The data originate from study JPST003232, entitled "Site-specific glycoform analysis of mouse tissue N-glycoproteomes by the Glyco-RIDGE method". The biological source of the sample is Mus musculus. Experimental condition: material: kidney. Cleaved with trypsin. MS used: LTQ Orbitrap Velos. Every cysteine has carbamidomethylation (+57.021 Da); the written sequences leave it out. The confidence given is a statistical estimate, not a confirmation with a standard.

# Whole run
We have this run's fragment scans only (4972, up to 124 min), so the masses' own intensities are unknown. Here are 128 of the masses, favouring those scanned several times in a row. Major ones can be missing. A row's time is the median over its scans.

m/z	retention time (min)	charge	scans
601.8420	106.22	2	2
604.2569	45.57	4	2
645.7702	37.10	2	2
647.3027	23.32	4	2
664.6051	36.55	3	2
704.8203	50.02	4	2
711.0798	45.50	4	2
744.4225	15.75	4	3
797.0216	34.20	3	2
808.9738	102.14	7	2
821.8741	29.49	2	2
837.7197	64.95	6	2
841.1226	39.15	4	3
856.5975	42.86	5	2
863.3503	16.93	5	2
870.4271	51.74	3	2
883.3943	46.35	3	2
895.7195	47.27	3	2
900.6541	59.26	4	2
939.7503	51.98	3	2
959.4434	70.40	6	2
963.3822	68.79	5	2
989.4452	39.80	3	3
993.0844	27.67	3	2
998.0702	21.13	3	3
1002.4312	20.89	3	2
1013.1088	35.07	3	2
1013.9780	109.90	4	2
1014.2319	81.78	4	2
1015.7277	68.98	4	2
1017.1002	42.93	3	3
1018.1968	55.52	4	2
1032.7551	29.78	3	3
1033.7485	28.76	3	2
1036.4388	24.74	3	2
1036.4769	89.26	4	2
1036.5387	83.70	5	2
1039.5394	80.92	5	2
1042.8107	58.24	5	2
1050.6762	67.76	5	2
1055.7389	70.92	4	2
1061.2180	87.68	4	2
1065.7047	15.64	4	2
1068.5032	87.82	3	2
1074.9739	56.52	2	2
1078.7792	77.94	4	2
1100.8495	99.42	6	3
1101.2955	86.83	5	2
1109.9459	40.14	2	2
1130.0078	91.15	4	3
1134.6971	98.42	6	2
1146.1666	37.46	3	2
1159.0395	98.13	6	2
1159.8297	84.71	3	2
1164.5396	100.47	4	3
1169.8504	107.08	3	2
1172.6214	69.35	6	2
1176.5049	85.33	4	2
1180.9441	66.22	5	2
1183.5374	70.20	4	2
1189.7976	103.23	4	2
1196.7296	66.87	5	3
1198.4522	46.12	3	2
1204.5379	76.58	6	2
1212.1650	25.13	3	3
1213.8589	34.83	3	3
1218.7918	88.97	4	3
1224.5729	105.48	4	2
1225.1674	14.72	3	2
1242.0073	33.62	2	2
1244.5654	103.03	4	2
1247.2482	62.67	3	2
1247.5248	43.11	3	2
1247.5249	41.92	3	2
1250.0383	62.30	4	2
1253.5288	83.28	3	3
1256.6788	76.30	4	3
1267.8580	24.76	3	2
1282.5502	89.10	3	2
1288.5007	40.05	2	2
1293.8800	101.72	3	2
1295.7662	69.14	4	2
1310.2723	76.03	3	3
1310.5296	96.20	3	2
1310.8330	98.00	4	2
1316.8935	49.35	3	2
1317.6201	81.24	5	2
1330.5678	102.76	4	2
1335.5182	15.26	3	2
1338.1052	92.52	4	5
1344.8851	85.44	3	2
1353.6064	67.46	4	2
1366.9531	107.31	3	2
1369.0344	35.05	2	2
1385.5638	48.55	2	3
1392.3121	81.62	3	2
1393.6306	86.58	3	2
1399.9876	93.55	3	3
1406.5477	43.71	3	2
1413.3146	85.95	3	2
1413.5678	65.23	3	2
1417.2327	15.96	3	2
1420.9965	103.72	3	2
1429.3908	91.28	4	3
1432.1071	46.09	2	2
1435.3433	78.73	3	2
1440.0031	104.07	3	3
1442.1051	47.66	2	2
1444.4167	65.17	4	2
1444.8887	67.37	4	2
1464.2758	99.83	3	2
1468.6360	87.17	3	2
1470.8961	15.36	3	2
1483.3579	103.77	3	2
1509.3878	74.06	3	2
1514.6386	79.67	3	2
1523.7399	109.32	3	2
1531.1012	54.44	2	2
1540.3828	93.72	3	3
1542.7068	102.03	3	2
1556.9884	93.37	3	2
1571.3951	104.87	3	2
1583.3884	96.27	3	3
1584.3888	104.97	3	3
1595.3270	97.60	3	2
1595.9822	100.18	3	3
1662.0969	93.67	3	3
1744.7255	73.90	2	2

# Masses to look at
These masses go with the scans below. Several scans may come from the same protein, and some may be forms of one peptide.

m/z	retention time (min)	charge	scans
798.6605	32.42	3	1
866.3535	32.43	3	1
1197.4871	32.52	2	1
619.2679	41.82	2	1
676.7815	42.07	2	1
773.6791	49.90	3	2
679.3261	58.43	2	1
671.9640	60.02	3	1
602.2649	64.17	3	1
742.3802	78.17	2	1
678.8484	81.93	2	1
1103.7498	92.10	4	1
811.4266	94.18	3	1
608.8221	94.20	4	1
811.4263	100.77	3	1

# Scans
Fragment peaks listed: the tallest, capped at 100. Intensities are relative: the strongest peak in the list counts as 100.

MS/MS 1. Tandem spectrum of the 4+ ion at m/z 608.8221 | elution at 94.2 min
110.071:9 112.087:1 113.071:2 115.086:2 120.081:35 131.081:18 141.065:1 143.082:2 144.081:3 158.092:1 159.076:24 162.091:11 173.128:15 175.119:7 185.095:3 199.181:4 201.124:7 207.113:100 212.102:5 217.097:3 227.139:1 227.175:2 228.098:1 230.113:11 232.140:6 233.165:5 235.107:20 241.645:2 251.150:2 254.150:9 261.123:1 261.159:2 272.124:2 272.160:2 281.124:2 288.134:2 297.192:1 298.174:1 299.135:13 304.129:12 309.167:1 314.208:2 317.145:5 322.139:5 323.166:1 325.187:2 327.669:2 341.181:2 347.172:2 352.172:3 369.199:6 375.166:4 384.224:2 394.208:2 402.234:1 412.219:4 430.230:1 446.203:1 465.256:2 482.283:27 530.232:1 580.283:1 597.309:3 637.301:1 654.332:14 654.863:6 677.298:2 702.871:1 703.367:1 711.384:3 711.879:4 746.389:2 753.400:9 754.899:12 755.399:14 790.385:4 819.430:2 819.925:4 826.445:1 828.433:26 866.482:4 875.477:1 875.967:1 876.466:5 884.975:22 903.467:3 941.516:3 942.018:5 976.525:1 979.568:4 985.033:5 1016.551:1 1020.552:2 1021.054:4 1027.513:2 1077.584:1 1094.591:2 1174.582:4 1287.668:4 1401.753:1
Annotation: a2 (207.11) | imm. F (120.08) | y4 (482.28) | y15^2 (828.43) | int(SA) (159.08) | y16^2 (884.98) | b2 (235.11) | int(SA-CO) (131.08) | int(SI-CO) (173.13) | y6 (654.33) | y14^2 isotope (755.40) | b3-H2O (304.13) | y14^2 (754.90) | int(SAA) (230.11) | y7 (753.40) | imm. H (110.07) | int(ASI-H2O) (254.15) | int(SI) (201.12) | y1 (175.12) | y2 (232.14) | y3 (369.20) | b3 (322.14) | y17^2 isotope (942.02) | y18^2 (985.03) | int(SAAS) (317.15) | int(SAA-H2O) (212.10) | y16-NH3^2 (876.47) | int(IF-CO) (233.17) | int(II-CO) (199.18) | y15-NH3^2 (819.93) | y19^2 isotope (1021.05) | b4-H2O (375.17) | y8 (866.48) | y9 (979.57) | y13^2 isotope (711.88) | y17^2 (941.52) | y3-NH3 (352.17) | y13^2 (711.38) | y5 (597.31) | b2-H2O (217.10) | y10 (1094.59) | y19^2 (1020.55) | int(AA-CO) (115.09) | y14-NH3^2 (746.39) | int(AA) (143.08) | int(ASI) (272.16) | int(LH) (251.15) | int(IF) (261.16) | y4-NH3 (465.26) | int(SII) (314.21) | int(VGD) (272.12) | y4^2 (241.65) | y15-H2O^2 (819.43) | y6^2 (327.67) | int(II) (227.18) | y16-H2O^2 (875.97) | b5-H2O (446.20) | imm. R-NH3 (112.09) | y13-NH3^2 isotope (703.37) | y5-NH3 (580.28) | y13-NH3^2 (702.87) | y6-NH3 (637.30) | y1-NH3 (158.09) | int(SA-H2O) (141.07) | y18-NH3^2 (976.53)
First choice: SFSAASIIFSNGRDLLVGDLHGR, probability 99%
Source protein: Low-density lipoprotein receptor-related protein 2 (Lrp2, A2ARV4)

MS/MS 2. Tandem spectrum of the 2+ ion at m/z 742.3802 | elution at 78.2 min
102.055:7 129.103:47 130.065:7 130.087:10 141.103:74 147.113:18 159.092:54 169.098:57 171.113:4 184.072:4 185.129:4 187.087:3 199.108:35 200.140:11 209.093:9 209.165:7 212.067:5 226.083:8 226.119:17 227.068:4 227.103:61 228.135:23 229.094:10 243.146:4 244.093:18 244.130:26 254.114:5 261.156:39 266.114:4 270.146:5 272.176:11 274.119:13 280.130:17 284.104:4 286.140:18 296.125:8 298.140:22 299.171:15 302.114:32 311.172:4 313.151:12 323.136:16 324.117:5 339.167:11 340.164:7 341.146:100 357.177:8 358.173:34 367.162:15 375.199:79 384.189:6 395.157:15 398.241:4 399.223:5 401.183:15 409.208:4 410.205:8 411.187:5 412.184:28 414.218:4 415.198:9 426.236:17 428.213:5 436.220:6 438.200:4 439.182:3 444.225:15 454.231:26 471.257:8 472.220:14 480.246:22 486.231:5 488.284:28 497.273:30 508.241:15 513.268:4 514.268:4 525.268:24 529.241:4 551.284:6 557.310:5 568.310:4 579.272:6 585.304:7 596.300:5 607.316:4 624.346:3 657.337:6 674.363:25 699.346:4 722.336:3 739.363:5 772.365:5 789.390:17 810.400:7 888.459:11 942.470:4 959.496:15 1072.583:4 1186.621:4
Annotation: int(PEN) (341.15) | y3 (375.20) | a2 (141.10) | int(PE) (227.10) | b2 (169.10) | imm. W (159.09) | y1-H2O (129.10) | y2 (261.16) | int(PE-CO) (199.11) | y3-NH3 (358.17) | int(DW) (302.11) | a5 (497.27) | y4 (488.28) | b4 (412.18) | int(PENL) (454.23) | y2-NH3 (244.13) | y5 (674.36) | b5 (525.27) | int(NL) (228.14) | b3 (298.14) | int(EN) (244.09) | int(AVD) (286.14) | y1 (147.11) | y6 (789.39) | b3-H2O (280.13) | int(PEN-H2O) (323.14) | y8 (959.50) | int(VDW) (401.18) | b5-NH3 (508.24) | int(NLA) (299.17) | b4-NH3 (395.16) | int(AVDW) (472.22) | int(DW-CO) (274.12) | int(ENL-H2O) (339.17) | int(NL-CO) (200.14) | y7 (888.46) | int(NN) (229.09) | y1-NH3 (130.09) | int(DWI) (415.20) | int(PE-H2O) (209.09) | int(ENL) (357.18) | int(EN-H2O) (226.08) | y4-NH3 (471.26) | imm. E (102.06) | y10-NH3^2 (585.30) | b8 (810.40) | y7-NH3^2 (436.22) | y5-NH3 (657.34) | a4 (384.19) | int(LAVD) (399.22) | b6 (596.30) | y6-NH3 (772.37) | a3 (270.15) | int(ENLA) (428.21) | int(DWIN) (529.24) | y2-H2O (243.15) | int(VDWI) (514.27) | a6 (568.31) | y9 (1072.58) | y10 (1186.62) | int(NLAV) (398.24) | int(AV) (171.11) | y8-NH3 (942.47) | int(LA) (185.13)
First choice: APENLAVDWINNK, probability 99%
Source protein: Low-density lipoprotein receptor-related protein 2 (Lrp2, A2ARV4)

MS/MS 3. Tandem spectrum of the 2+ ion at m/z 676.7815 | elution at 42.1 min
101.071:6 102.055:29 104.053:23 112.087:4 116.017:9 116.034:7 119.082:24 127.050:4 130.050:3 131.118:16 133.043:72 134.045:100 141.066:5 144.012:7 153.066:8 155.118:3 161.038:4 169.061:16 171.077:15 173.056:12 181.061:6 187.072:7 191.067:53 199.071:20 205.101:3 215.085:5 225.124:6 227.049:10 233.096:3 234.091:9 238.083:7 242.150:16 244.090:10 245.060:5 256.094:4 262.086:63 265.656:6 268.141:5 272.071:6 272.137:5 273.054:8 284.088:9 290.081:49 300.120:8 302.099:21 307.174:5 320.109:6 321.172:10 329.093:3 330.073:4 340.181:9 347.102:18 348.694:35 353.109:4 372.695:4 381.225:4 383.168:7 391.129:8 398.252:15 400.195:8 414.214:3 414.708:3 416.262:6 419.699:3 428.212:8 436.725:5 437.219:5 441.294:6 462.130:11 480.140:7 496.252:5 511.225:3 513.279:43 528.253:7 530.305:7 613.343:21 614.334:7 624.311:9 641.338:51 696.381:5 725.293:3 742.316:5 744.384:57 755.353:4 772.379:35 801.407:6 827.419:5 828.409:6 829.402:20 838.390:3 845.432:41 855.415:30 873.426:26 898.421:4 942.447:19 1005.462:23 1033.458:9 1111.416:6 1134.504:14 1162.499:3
Annotation: y1 (134.05) | imm. C(cam) (133.04) | a6 (744.38) | y2 (191.07) | b5 (641.34) | b4 (513.28) | a7 (845.43) | b6 (772.38) | b7-H2O (855.42) | imm. E (102.06) | b7 (873.43) | imm. M (104.05) | a8 (1005.46) | a5 (613.34) | y3-H2O (302.10) | int(CEG) (347.10) | b2 (242.15) | b3 (398.25) | a9 (1134.50) | y2-H2O (173.06) | y4-H2O (462.13) | b5^2 (321.17) | b5-NH3 (624.31) | b8 (1033.46) | int(QRD) (400.20) | int(TCE) (391.13) | b7-H2O^2 (428.21) | y1-H2O (116.03) | int(QRDQ) (528.25) | y4 (480.14) | b2-NH3 (225.12) | y9 (1111.42) | imm. Q (101.07) | y3 (320.11) | b4-NH3 (496.25) | b7^2 (437.22) | b6-NH3 (755.35) | b3-NH3 (381.23) | imm. R-NH3 (112.09) | int(CEG-H2O) (329.09) | b9 (1162.50)
First choice: LQRDQMTCEGD, probability 99%
Source protein: Low-density lipoprotein receptor-related protein 2 (Lrp2, A2ARV4)

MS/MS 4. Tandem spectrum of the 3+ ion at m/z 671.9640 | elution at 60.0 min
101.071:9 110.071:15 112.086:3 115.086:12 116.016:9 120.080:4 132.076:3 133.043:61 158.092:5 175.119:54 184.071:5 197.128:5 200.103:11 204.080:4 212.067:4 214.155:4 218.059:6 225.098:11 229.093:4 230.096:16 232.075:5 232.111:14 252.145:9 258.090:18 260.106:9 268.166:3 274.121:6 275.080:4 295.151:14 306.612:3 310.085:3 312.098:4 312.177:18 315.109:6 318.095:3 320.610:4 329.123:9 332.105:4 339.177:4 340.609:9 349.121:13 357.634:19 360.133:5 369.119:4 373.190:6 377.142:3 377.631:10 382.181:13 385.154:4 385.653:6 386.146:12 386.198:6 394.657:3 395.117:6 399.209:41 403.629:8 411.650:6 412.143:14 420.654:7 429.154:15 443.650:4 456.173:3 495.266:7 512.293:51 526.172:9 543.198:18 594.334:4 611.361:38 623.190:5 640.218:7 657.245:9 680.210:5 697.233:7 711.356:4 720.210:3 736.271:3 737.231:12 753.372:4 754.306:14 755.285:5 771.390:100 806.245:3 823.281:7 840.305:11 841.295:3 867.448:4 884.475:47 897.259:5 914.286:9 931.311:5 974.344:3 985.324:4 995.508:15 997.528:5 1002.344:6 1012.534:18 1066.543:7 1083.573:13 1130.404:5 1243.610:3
Annotation: y6 (771.39) | imm. C(cam) (133.04) | y1 (175.12) | y4 (512.29) | y7 (884.48) | y3 (399.21) | y5 (611.36) | y2 (312.18) | y8 (1012.53) | b2 (258.09) | b5 (543.20) | a2 (230.10) | b4 (429.15) | imm. H (110.07) | y8-NH3 (995.51) | int(CV-CO) (232.11) | y2-NH3 (295.15) | y9 (1083.57) | y3-NH3 (382.18) | int(AQ) (200.10) | int(SH) (225.10) | int(CV) (260.11) | b5-NH3 (526.17) | imm. Q (101.07) | b9-NH3 (914.29) | b6 (657.25) | y4-NH3 (495.27) | y9-NH3 (1066.54) | b6-NH3 (640.22) | b7-NH3 (697.23) | int(CG) (218.06) | y6^2 (386.20) | int(ICV) (373.19) | b3 (315.11) | int(IC) (274.12) | b10 (1002.34) | y1-NH3 (158.09) | b11 (1130.40) | int(CA) (232.08) | b9 (931.31) | int(CAQ) (360.13) | int(CA-CO) (204.08) | y7-NH3 (867.45) | int(GGC) (275.08) | b10-NH3 (985.32) | y5-NH3 (594.33) | int(NN) (229.09) | y10 (1243.61) | imm. R-NH3 (112.09)
First choice: PCGNNNGGCAQICVLSHR, probability 99%
Source protein: Low-density lipoprotein receptor-related protein 2 (Lrp2, A2ARV4)

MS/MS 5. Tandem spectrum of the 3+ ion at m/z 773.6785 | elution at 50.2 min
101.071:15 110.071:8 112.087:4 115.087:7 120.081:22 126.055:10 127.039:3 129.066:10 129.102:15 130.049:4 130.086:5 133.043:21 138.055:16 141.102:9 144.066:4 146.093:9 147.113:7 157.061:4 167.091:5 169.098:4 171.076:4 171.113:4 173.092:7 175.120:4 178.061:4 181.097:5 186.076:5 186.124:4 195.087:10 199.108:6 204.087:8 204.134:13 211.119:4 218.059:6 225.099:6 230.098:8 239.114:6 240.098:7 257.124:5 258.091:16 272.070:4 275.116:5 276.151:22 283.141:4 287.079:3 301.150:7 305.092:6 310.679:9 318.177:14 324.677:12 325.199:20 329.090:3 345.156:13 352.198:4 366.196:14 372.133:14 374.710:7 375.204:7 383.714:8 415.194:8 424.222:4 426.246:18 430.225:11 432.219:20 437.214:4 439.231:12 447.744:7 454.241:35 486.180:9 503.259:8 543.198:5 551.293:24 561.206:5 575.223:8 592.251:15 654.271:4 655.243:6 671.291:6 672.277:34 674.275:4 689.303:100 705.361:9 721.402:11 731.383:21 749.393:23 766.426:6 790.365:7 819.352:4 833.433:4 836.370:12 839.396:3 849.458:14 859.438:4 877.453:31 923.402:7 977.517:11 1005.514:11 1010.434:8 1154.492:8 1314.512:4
Annotation: y6 (689.30) | b4 (454.24) | y6-NH3 (672.28) | b8 (877.45) | b5 (551.29) | b7 (749.39) | b5^2 (276.15) | imm. F (120.08) | b7-H2O (731.38) | imm. C(cam) (133.04) | y4 (432.22) | b3 (325.20) | a4 (426.25) | int(PC) (258.09) | imm. Q (101.07) | y1-H2O (129.10) | y5 (592.25) | int(PCN) (372.13) | b7-H2O^2 (366.20) | y3 (318.18) | a8 (849.46) | y6^2 (345.16) | y2 (204.13) | b6^2 (324.68) | b8^2 (439.23) | y7 (836.37) | b8-H2O^2 (430.23) | b9 (1005.51) | a7 (721.40) | a9 (977.52) | int(PCNN) (486.18) | a2 (141.10) | b9^2 (503.26) | y5-NH3 (575.22) | y4-NH3 (415.19) | y9 (1010.43) | y11 (1154.49) | y1 (147.11) | y8 (923.40) | b7^2 (375.20) | y3-NH3 (301.15) | int(PT) (199.11) | int(CGS) (305.09) | int(CG) (218.06) | int(QQ) (257.12) | int(PCNNG) (543.20) | y1-NH3 (130.09) | int(PT-H2O) (181.10) | b2 (169.10) | y7-NH3 (819.35) | imm. R-NH3 (112.09) | int(PPTQ) (424.22) | int(PT-CO) (171.11) | b8-H2O (859.44) | b4-NH3 (437.21) | y2-H2O (186.12) | y12 (1314.51) | int(CGS-H2O) (287.08)
First choice: PAREPPTQQCGSSSFPCNNGK, probability 99%
Source protein: Low-density lipoprotein receptor-related protein 2 (Lrp2, A2ARV4)

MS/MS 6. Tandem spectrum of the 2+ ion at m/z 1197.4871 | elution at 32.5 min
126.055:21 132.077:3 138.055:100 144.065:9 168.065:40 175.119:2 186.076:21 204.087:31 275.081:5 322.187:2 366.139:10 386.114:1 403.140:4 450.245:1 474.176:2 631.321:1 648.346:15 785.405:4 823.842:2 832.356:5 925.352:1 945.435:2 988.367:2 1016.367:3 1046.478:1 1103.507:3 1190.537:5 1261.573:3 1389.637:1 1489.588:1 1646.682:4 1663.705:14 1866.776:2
Annotation: oxonium HexNAc fragment (138.06) | oxonium HexNAc-2H2O (168.07) | oxonium HexNAc (204.09) | oxonium HexNAc-H2O (186.08) | y5 (648.35) | Y0 (1663.71) | oxonium HexHexNAc (366.14) | oxonium HexNAc fragment (144.07) | b2 (275.08) | Y0^2 (832.36) | y10 (1190.54) | y6 (785.41) | b3 (403.14) | b9 (1016.37) | y11 (1261.57) | y9 (1103.51) | y7 (945.44) | a9 (988.37) | Y1 (1866.78) | y1 (175.12) | b4 (474.18) | y2 (322.19) | y3 (450.25) | y12 (1389.64) | y8 (1046.48) | b13 (1489.59) | y5-NH3 (631.32) | b3-NH3 (386.11)
First choice: NCQASGTCHPTQFR with O-linked sugar of composition HexNAc2Hex2 (+730.264 Da); the site is not settled, probability 90%
Source protein: Low-density lipoprotein receptor-related protein 2 (Lrp2, A2ARV4)

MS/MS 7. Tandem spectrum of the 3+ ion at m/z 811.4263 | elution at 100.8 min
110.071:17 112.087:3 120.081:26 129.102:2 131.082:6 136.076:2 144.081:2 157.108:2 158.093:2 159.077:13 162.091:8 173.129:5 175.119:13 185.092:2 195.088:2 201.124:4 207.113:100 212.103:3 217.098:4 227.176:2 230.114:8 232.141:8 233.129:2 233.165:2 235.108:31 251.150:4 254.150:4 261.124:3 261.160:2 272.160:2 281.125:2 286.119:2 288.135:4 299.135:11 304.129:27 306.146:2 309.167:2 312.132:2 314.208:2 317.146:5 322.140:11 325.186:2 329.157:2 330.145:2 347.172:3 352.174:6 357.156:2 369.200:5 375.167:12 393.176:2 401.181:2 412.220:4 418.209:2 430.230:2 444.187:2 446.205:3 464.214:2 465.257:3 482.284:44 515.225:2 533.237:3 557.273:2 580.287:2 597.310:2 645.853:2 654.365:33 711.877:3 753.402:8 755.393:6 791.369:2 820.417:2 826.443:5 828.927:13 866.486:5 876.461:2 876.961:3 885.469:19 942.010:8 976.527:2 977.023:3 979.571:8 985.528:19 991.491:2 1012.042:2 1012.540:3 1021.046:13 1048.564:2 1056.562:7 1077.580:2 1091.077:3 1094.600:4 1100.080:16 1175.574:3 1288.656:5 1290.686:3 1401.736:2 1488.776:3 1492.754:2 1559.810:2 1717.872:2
The same neutral mass as scan 1, in a different charge state, but 7 min later. Recurring here: that scan's y2, y3, y4, y5, y7, y8, y9 and y10.
Annotation: a2 (207.11) | y4 (482.28) | y12^2 (654.37) | b2 (235.11) | b3-H2O (304.13) | imm. F (120.08) | imm. H (110.07) | y1 (175.12) | int(SA) (159.08) | b4-H2O (375.17) | b3 (322.14) | int(SAA) (230.11) | y7 (753.40) | y9 (979.57) | y2 (232.14) | y3-NH3 (352.17) | int(SA-CO) (131.08) | y3 (369.20) | int(SAAS) (317.15) | y8 (866.49) | int(SI-CO) (173.13) | int(SI) (201.12) | int(ASI-H2O) (254.15) | y10 (1094.60) | int(FSA-H2O) (288.14) | int(LH) (251.15) | b2-H2O (217.10) | b5-H2O (446.21) | int(SAA-H2O) (212.10) | y16-NH3^2 isotope (876.96) | y4-NH3 (465.26) | y18-NH3^2 isotope (977.02) | y12-NH3 (1290.69) | imm. R-NH3 (112.09) | y19-NH3^2 isotope (1012.54) | y21-NH3^2 (1091.08) | b6-H2O (533.24) | y16-NH3^2 (876.46) | y12-NH3^2 (645.85) | int(IF-CO) (233.17) | b5 (464.21) | b4 (393.18) | int(SII) (314.21) | y5 (597.31) | y18-NH3^2 (976.53) | y10-NH3 (1077.58) | int(ASI) (272.16) | int(GRD) (329.16) | y19-NH3^2 (1012.04) | int(IF) (261.16) | y1-NH3 (158.09) | int(HG) (195.09) | int(II) (227.18) | int(FSA) (306.15) | y1-H2O (157.11) | y5-NH3 (580.29)
First choice: SFSAASIIFSNGRDLLVGDLHGR, probability 99%
Source protein: Low-density lipoprotein receptor-related protein 2 (Lrp2, A2ARV4)

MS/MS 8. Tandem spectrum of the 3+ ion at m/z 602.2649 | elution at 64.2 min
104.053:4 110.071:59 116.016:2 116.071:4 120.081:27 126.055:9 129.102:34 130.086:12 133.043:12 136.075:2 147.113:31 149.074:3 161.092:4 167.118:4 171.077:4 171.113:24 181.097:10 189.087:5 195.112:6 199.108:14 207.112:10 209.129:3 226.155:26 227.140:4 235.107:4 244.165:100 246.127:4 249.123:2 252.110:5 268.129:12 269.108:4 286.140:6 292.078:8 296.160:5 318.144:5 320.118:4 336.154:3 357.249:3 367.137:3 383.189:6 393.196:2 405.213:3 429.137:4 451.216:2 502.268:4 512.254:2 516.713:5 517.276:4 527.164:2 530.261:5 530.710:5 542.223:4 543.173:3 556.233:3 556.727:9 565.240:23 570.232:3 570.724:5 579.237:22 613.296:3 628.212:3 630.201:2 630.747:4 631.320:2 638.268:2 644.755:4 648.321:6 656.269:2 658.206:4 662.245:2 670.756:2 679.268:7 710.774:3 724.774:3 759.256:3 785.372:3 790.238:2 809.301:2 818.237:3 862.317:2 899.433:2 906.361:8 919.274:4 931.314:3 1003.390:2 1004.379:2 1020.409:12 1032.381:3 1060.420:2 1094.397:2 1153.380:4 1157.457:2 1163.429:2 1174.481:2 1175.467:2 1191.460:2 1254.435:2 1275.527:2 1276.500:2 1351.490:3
Annotation: y2 (244.17) | imm. H (110.07) | y1-H2O (129.10) | y1 (147.11) | imm. F (120.08) | y2-H2O (226.16) | int(PT-CO) (171.11) | b10^2 (579.24) | int(PT) (199.11) | int(PTS-H2O) (268.13) | imm. C(cam) (133.04) | y1-NH3 (130.09) | b9 (1020.41) | int(SF-CO) (207.11) | int(PT-H2O) (181.10) | int(MC) (292.08) | b8 (906.36) | y5 (648.32) | b2 (195.11) | int(PTS) (286.14) | b4 (383.19) | int(TSF-H2O) (318.14) | b5 (530.26) | int(NH) (252.11) | int(TS) (189.09) | b10-NH3^2 (570.72) | b3 (296.16) | imm. M (104.05) | y2-NH3 (227.14) | b11^2 (644.76) | int(SF) (235.11) | y4 (517.28) | int(HM) (269.11) | a2 (167.12) | int(HMCI) (542.22) | int(TS-CO) (161.09) | int(HMC) (429.14) | a5 (502.27) | int(TS-H2O) (171.08) | y3 (357.25) | b12^2 (724.77) | b6-H2O (613.30) | int(TSF) (336.15) | int(DNH) (367.14) | b10-H2O^2 (570.23) | y6 (785.37) | y6^2 (393.20) | y10 (1275.53) | int(FT) (249.12) | b9-NH3 (1003.39) | b5-H2O (512.25) | y9 (1174.48) | b10 (1157.46) | y10^2 (638.27) | y7 (899.43) | int(CDNH) (527.16)
First choice: PPTSFTCDNHMCIPK, probability 99%
Source protein: Low-density lipoprotein receptor-related protein 2 (Lrp2, A2ARV4)

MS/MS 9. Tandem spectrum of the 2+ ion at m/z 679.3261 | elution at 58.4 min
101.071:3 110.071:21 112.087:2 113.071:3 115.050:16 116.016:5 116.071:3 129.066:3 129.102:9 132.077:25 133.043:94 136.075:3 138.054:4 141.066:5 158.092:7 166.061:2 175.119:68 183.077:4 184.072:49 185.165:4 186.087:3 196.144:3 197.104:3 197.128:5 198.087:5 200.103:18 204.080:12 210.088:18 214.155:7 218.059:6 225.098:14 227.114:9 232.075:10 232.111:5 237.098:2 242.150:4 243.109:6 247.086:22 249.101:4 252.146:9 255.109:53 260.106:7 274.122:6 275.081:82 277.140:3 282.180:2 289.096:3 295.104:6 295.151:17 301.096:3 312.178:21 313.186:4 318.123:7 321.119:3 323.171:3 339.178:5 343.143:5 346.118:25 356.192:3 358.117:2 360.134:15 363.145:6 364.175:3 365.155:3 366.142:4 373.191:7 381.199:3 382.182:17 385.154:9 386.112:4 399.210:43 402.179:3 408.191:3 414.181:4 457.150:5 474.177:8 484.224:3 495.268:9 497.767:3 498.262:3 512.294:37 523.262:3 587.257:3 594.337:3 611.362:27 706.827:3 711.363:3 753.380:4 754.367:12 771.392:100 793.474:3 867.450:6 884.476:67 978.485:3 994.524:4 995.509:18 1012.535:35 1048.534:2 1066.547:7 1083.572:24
Relative to scan 4, this peptide measures about 656.23 Da lighter. Recurring here: scan 4's y2, y3, y4, y5, y6, y7, y8 and y9. Shifted by that mass: scan 4's b9 to 275.08 (b3 here), b10 to 346.12 (b4 here), b11 to 474.18 (b5 here).
Annotation: y6 (771.39) | imm. C(cam) (133.04) | b3 (275.08) | y1 (175.12) | y7 (884.48) | y3 (399.21) | y4 (512.29) | y8 (1012.54) | y5 (611.36) | b4 (346.12) | y9 (1083.57) | a3 (247.09) | imm. H (110.07) | y2 (312.18) | int(AQ) (200.10) | y8-NH3 (995.51) | y2-NH3 (295.15) | y3-NH3 (382.18) | b2 (115.05) | int(CAQ) (360.13) | int(SH) (225.10) | int(CA-CO) (204.08) | y6-NH3 (754.37) | int(CA) (232.08) | y4-NH3 (495.27) | b5 (474.18) | int(ICV) (373.19) | y1-NH3 (158.09) | int(CV) (260.11) | a4 (318.12) | y9-NH3 (1066.55) | int(QI-CO) (214.16) | y7-NH3 (867.45) | int(GC) (218.06) | int(IC) (274.12) | int(CV-CO) (232.11) | b5-NH3 (457.15) | int(AQI) (313.19) | y6-H2O (753.38) | y8-H2O (994.52) | int(QI) (242.15) | y8-NH3^2 (498.26) | imm. Q (101.07) | int(GCA) (289.10) | int(QIC) (402.18) | y8-H2O^2 (497.77) | y5-NH3 (594.34) | y3-H2O (381.20) | b6 (587.26) | int(SH-CO) (197.10) | imm. R-NH3 (112.09)
First choice: GGCAQICVLSHR, probability 99%
Source protein: Low-density lipoprotein receptor-related protein 2 (Lrp2, A2ARV4)

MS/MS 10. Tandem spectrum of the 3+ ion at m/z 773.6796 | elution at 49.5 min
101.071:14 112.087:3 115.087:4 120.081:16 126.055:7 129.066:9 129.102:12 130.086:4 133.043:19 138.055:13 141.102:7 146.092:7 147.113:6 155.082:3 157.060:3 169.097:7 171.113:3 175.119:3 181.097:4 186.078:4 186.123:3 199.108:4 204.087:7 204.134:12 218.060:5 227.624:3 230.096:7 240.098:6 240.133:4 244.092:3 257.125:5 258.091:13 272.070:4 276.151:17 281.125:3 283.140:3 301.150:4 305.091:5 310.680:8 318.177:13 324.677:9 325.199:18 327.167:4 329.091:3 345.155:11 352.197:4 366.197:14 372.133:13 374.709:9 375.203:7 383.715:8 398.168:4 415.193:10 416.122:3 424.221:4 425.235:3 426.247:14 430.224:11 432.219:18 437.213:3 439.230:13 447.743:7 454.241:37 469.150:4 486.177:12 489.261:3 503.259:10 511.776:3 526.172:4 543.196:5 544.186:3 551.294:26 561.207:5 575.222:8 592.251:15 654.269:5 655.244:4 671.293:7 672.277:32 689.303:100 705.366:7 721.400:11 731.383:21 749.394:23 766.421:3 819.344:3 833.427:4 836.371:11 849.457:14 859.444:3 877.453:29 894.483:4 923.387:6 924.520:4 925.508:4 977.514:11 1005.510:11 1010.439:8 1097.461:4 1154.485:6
Same precursor as scan 5. Recurring here: scan 5's y3, y4, y5, y6, y6^2, y7, y9 and y11.
Annotation: y6 (689.30) | b4 (454.24) | y6-NH3 (672.28) | b8 (877.45) | b5 (551.29) | b7 (749.39) | b7-H2O (731.38) | imm. C(cam) (133.04) | y4 (432.22) | b3 (325.20) | b5^2 (276.15) | imm. F (120.08) | y5 (592.25) | a4 (426.25) | b7-H2O^2 (366.20) | a8 (849.46) | imm. Q (101.07) | int(PC) (258.09) | b8^2 (439.23) | y3 (318.18) | int(PCN) (372.13) | y2 (204.13) | int(PCNN) (486.18) | y1-H2O (129.10) | y7 (836.37) | a9 (977.51) | b8-H2O^2 (430.22) | b9 (1005.51) | a7 (721.40) | y6^2 (345.16) | b9^2 (503.26) | y4-NH3 (415.19) | b6^2 (324.68) | y5-NH3 (575.22) | y9 (1010.44) | b2 (169.10) | int(PC-CO) (230.10) | a2 (141.10) | b7^2 (375.20) | y11 (1154.49) | y1 (147.11) | int(CGS) (305.09) | int(CG) (218.06) | int(QQ) (257.13) | int(PCNNG) (543.20) | y3-NH3 (301.15) | y1-NH3 (130.09) | int(PT) (199.11) | int(PPTQ) (424.22) | int(PT-H2O) (181.10) | y10 (1097.46) | int(PTQ) (327.17) | y2-H2O (186.12) | y7-NH3 (819.34) | b4-NH3 (437.21) | int(PT-CO) (171.11) | imm. R-NH3 (112.09) | b4^2 (227.62) | b8-H2O (859.44)
First choice: PAREPPTQQCGSSSFPCNNGK, probability 99%
Source protein: Low-density lipoprotein receptor-related protein 2 (Lrp2, A2ARV4)

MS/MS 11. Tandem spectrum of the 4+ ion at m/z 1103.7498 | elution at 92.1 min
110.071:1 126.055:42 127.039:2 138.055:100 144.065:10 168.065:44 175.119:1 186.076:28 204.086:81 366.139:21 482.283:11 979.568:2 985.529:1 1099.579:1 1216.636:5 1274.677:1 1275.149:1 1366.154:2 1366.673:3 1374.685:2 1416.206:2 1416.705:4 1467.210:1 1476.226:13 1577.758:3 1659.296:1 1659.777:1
Annotation: oxonium HexNAc fragment (138.06) | oxonium HexNAc (204.09) | oxonium HexNAc-2H2O (168.07) | oxonium HexNAc-H2O (186.08) | oxonium HexHexNAc (366.14) | Y1^2 (1476.23) | y4 (482.28) | oxonium HexNAc fragment (144.07) | y23^2 (1216.64) | Y2^2 (1577.76) | y9 (979.57) | Y0^2 (1374.69) | y21^2 (1099.58) | y1 (175.12) | imm. H (110.07)
First choice: SN[Glycan:HexNAc5Hex4]DSFSAASIIFSNGRDLLVGDLHGR, probability 90%
Source protein: Low-density lipoprotein receptor-related protein 2 (Lrp2, A2ARV4)

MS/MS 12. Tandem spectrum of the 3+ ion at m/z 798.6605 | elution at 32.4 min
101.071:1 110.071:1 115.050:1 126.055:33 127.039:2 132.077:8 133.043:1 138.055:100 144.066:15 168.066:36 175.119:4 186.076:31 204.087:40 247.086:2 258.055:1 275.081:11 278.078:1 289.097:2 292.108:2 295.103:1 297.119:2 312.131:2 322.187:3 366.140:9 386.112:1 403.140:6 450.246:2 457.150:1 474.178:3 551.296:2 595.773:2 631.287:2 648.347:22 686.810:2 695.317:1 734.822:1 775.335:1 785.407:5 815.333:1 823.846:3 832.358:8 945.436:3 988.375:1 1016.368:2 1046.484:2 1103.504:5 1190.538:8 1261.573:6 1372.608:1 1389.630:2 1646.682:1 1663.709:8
Annotation: oxonium HexNAc fragment (138.06) | oxonium HexNAc (204.09) | oxonium HexNAc-2H2O (168.07) | oxonium HexNAc-H2O (186.08) | y5 (648.35) | oxonium HexNAc fragment (144.07) | b2 (275.08) | oxonium HexHexNAc (366.14) | Y0^2 (832.36) | Y0 (1663.71) | y10 (1190.54) | b3 (403.14) | y11 (1261.57) | y6 (785.41) | y9 (1103.50) | y1 (175.12) | y7 (945.44) | b4 (474.18) | y2 (322.19) | b9 (1016.37) | y12 (1389.63) | a2 (247.09) | y12-NH3^2 (686.81) | int(CQ) (289.10) | y10^2 (595.77) | y3 (450.25) | y11^2 (631.29) | y4 (551.30) | y8 (1046.48) | a9 (988.38) | y13^2 (775.34) | imm. Q (101.07) | b2-NH3 (258.06) | imm. C(cam) (133.04) | y12^2 (695.32) | b3-NH3 (386.11) | imm. H (110.07) | y12-NH3 (1372.61) | b4-NH3 (457.15)
First choice: NCQASGTCHPTQFR with O-linked sugar of composition HexNAc2Hex2 (+730.264 Da) (unlocalised), probability 90%
Source protein: Low-density lipoprotein receptor-related protein 2 (Lrp2, A2ARV4)

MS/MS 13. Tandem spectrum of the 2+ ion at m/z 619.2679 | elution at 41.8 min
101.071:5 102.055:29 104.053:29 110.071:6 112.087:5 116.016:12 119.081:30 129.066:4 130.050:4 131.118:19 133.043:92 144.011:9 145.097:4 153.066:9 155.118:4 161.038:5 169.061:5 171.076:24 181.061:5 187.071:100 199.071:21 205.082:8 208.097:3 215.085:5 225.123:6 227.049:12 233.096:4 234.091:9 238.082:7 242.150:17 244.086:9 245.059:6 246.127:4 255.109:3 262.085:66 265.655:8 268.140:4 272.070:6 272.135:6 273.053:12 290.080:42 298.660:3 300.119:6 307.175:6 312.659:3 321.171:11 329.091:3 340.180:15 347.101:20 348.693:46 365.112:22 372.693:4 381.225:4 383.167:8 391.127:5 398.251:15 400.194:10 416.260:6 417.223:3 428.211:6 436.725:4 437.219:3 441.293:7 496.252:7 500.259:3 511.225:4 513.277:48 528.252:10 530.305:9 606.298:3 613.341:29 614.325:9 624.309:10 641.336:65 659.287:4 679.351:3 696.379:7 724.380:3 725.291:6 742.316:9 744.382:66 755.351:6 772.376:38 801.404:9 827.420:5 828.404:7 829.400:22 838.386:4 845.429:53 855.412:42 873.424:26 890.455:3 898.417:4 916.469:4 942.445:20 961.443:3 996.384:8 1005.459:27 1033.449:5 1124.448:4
Compared with scan 3, the neutral mass is about 115.03 Da lighter. The peaks in common include scan 3's b3, b4, b5, b5^2, b6, b7, b7^2 and b8. Shifted by that mass: scan 3's y3 to 205.08 (y2 here), y4 to 365.11 (y3 here), y9 to 996.38 (y8 here).
Annotation: y2-H2O (187.07) | imm. C(cam) (133.04) | a6 (744.38) | b5 (641.34) | a7 (845.43) | b4 (513.28) | b7-H2O (855.41) | b6 (772.38) | imm. E (102.06) | imm. M (104.05) | a5 (613.34) | a8 (1005.46) | b7 (873.42) | y3 (365.11) | y3-H2O (347.10) | b2 (242.15) | b3 (398.25) | b5^2 (321.17) | int(QRD) (400.19) | b5-NH3 (624.31) | int(QRDQ) (528.25) | y2 (205.08) | y8 (996.38) | b4-NH3 (496.25) | b2-NH3 (225.12) | b6-NH3 (755.35) | b7-H2O^2 (428.21) | imm. Q (101.07) | b8 (1033.45) | imm. R-NH3 (112.09) | int(TCE) (391.13) | b3-NH3 (381.23) | y9 (1124.45) | b7^2 (437.22) | b5-NH3^2 (312.66)
First choice: LQRDQMTCEG, probability 99%
Source protein: Low-density lipoprotein receptor-related protein 2 (Lrp2, A2ARV4)

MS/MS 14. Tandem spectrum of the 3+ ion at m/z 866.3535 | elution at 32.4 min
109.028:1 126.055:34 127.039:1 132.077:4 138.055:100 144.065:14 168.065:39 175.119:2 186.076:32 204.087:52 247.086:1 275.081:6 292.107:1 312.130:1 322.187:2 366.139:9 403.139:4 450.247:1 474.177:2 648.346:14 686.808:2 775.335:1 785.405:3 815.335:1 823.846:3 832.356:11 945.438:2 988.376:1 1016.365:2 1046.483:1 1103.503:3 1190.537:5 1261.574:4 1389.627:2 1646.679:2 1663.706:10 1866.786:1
Annotation: oxonium HexNAc fragment (138.06) | oxonium HexNAc (204.09) | oxonium HexNAc-2H2O (168.07) | oxonium HexNAc-H2O (186.08) | oxonium HexNAc fragment (144.07) | y5 (648.35) | Y0^2 (832.36) | Y0 (1663.71) | oxonium HexHexNAc (366.14) | b2 (275.08) | y10 (1190.54) | b3 (403.14) | y11 (1261.57) | y6 (785.41) | y9 (1103.50) | b9 (1016.37) | y1 (175.12) | y7 (945.44) | b4 (474.18) | y2 (322.19) | y12 (1389.63) | y12-NH3^2 (686.81) | a2 (247.09) | Y1 (1866.79) | a9 (988.38) | y13^2 (775.34) | y3 (450.25) | y8 (1046.48)
First choice: NCQASGTCHPTQFR with O-linked sugar of composition HexNAc3Hex2 (+933.344 Da); the site is not settled, probability 90%
Source protein: Low-density lipoprotein receptor-related protein 2 (Lrp2, A2ARV4)

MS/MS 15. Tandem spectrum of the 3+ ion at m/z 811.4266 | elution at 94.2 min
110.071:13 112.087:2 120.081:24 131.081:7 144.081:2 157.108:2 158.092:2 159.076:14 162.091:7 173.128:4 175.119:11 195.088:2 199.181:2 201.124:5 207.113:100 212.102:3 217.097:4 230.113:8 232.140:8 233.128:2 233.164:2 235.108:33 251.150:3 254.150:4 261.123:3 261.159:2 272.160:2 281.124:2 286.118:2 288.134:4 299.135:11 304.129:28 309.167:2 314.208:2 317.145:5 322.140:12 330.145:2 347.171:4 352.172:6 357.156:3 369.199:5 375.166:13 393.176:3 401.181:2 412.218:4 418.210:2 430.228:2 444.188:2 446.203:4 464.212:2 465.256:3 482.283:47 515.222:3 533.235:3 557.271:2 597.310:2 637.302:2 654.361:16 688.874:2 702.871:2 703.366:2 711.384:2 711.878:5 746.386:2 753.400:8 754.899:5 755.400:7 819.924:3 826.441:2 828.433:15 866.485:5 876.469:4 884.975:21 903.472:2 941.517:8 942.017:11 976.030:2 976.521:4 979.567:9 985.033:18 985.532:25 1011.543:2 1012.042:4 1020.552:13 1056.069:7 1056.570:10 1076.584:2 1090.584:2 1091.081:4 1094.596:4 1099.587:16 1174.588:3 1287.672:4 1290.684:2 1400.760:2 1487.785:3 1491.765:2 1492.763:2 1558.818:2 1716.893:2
Same precursor as scan 7, but 7 min earlier. The peaks in common include scan 7's y3, y4, y5, y7, y8, y9, y10 and y12^2.
Annotation: a2 (207.11) | y4 (482.28) | b2 (235.11) | b3-H2O (304.13) | y18^2 isotope (985.53) | imm. F (120.08) | y16^2 (884.98) | y18^2 (985.03) | y12^2 (654.36) | y21^2 (1099.59) | y15^2 (828.43) | int(SA) (159.08) | y19^2 (1020.55) | b4-H2O (375.17) | imm. H (110.07) | b3 (322.14) | y1 (175.12) | y17^2 isotope (942.02) | y20^2 isotope (1056.57) | y9 (979.57) | int(SAA) (230.11) | y17^2 (941.52) | y7 (753.40) | y2 (232.14) | y20^2 (1056.07) | int(SA-CO) (131.08) | y14^2 isotope (755.40) | y3-NH3 (352.17) | y3 (369.20) | y8 (866.49) | int(SAAS) (317.15) | y14^2 (754.90) | int(SI) (201.12) | int(ASI-H2O) (254.15) | y16-NH3^2 (876.47) | int(SI-CO) (173.13) | b2-H2O (217.10) | y21-NH3^2 (1091.08) | b5-H2O (446.20) | y10 (1094.60) | y18-NH3^2 (976.52) | y19-NH3^2 (1012.04) | int(SAA-H2O) (212.10) | int(LH) (251.15) | b6-H2O (533.24) | y4-NH3 (465.26) | b4 (393.18) | y15-NH3^2 (819.92) | int(SII) (314.21) | y5 (597.31) | int(IF-CO) (233.16) | b5 (464.21) | y12-NH3 (1290.68) | imm. R-NH3 (112.09) | y21-H2O^2 (1090.58) | y13^2 (711.38) | int(ASI) (272.16) | y13-NH3^2 (702.87) | y14-NH3 isotope (1492.76) | y14-NH3 (1491.77) | y6-NH3 (637.30) | y19-H2O^2 (1011.54) | y1-H2O (157.11) | int(HG) (195.09) | y14-NH3^2 (746.39) | y10-H2O (1076.58) | int(IF) (261.16) | y1-NH3 (158.09) | y18-H2O^2 (976.03)
First choice: SFSAASIIFSNGRDLLVGDLHGR, probability 99%
Source protein: Low-density lipoprotein receptor-related protein 2 (Lrp2, A2ARV4)

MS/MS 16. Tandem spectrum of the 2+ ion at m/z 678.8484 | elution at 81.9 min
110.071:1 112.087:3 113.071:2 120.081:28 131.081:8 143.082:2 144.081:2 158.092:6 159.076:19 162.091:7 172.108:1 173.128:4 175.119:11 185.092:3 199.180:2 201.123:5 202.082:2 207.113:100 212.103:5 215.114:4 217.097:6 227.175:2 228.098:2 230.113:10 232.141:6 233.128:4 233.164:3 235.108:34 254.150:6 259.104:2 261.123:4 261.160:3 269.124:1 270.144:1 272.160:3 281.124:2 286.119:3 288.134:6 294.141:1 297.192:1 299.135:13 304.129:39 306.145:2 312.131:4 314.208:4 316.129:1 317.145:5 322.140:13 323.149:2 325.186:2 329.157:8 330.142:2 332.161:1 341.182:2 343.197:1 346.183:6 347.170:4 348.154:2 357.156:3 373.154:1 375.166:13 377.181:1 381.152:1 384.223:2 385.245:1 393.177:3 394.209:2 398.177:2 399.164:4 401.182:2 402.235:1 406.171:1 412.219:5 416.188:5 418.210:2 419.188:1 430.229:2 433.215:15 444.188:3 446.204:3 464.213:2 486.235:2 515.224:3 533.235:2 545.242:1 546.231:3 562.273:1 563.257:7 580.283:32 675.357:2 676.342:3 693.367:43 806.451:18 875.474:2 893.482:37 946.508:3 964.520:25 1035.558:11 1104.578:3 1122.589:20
Against scan 7, this peptide measures about 1075.57 Da lighter. The peaks in common include that scan's b2, b3, b4, b5, y1 and y2.
Annotation: a2 (207.11) | y6 (693.37) | b3-H2O (304.13) | y8 (893.48) | b2 (235.11) | y5 (580.28) | imm. F (120.08) | y9 (964.52) | y11 (1122.59) | int(SA) (159.08) | y7 (806.45) | y4 (433.22) | b3 (322.14) | b4-H2O (375.17) | y10 (1035.56) | y1 (175.12) | int(SAA) (230.11) | int(SA-CO) (131.08) | y3-NH3 (329.16) | y5-NH3 (563.26) | y1-NH3 (158.09) | int(ASI-H2O) (254.15) | b2-H2O (217.10) | int(FSA-H2O) (288.13) | y3 (346.18) | y2 (232.14) | int(SI) (201.12) | y4-NH3 (416.19) | int(SAAS) (317.15) | int(SAA-H2O) (212.10) | int(SI-CO) (173.13) | y2-NH3 (215.11) | int(SII) (314.21) | y6-NH3 (676.34) | imm. R-NH3 (112.09) | int(IF) (261.16) | b5-H2O (446.20) | y9-H2O (946.51) | int(IF-CO) (233.16) | int(ASI) (272.16) | y11-H2O (1104.58) | b4 (393.18) | y8-H2O (875.47) | b6-H2O (533.24) | int(II) (227.18) | int(SNG) (259.10) | int(FSA) (306.15) | b5 (464.21) | int(SN) (202.08) | y6-H2O (675.36) | int(AA) (143.08) | int(II-CO) (199.18) | int(FSNG) (406.17) | y5-H2O (562.27) | int(ASII) (385.25) | int(AASI) (343.20) | int(FSAA) (377.18) | a3 (294.14)
First choice: SFSAASIIFSNGR, probability 99%
Source protein: Low-density lipoprotein receptor-related protein 2 (Lrp2, A2ARV4)

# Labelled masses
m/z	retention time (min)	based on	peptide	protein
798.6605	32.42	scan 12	NCQASGTCHPTQFR, carrying O-linked sugar of composition HexNAc2Hex2 (+730.264 Da) at an undetermined site	Lrp2
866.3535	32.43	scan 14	NCQASGTCHPTQFR + O-linked sugar of composition HexNAc3Hex2 (+933.344 Da) (site open)	Lrp2
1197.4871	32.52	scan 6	NCQASGTCHPTQFR with O-linked sugar of composition HexNAc2Hex2 (+730.264 Da) (unlocalised)	Lrp2
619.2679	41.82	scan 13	LQRDQMTCEG	Lrp2
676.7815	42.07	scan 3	LQRDQMTCEGD	Lrp2
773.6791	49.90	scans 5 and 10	PAREPPTQQCGSSSFPCNNGK	Lrp2
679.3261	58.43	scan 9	GGCAQICVLSHR	Lrp2
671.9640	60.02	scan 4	PCGNNNGGCAQICVLSHR	Lrp2
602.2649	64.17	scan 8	PPTSFTCDNHMCIPK	Lrp2
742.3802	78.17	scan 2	APENLAVDWINNK	Lrp2
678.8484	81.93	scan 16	SFSAASIIFSNGR	Lrp2
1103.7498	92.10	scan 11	SN[Glycan:HexNAc5Hex4]DSFSAASIIFSNGRDLLVGDLHGR	Lrp2
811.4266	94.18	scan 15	SFSAASIIFSNGRDLLVGDLHGR	Lrp2
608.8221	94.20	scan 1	SFSAASIIFSNGRDLLVGDLHGR	Lrp2
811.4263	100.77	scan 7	SFSAASIIFSNGRDLLVGDLHGR	Lrp2

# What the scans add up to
- Scans 1, 2, 3, 4, 5, 6, 7, 8, 9, 10, 11, 12, 13, 14, 15 and 16: 11 peptides of Low-density lipoprotein receptor-related protein 2 (Lrp2, A2ARV4). These scans cover residues 386-411, 467-479, 661-678, 1005-1036, 1111-1125 and 1143-1156 of its 4660 residues.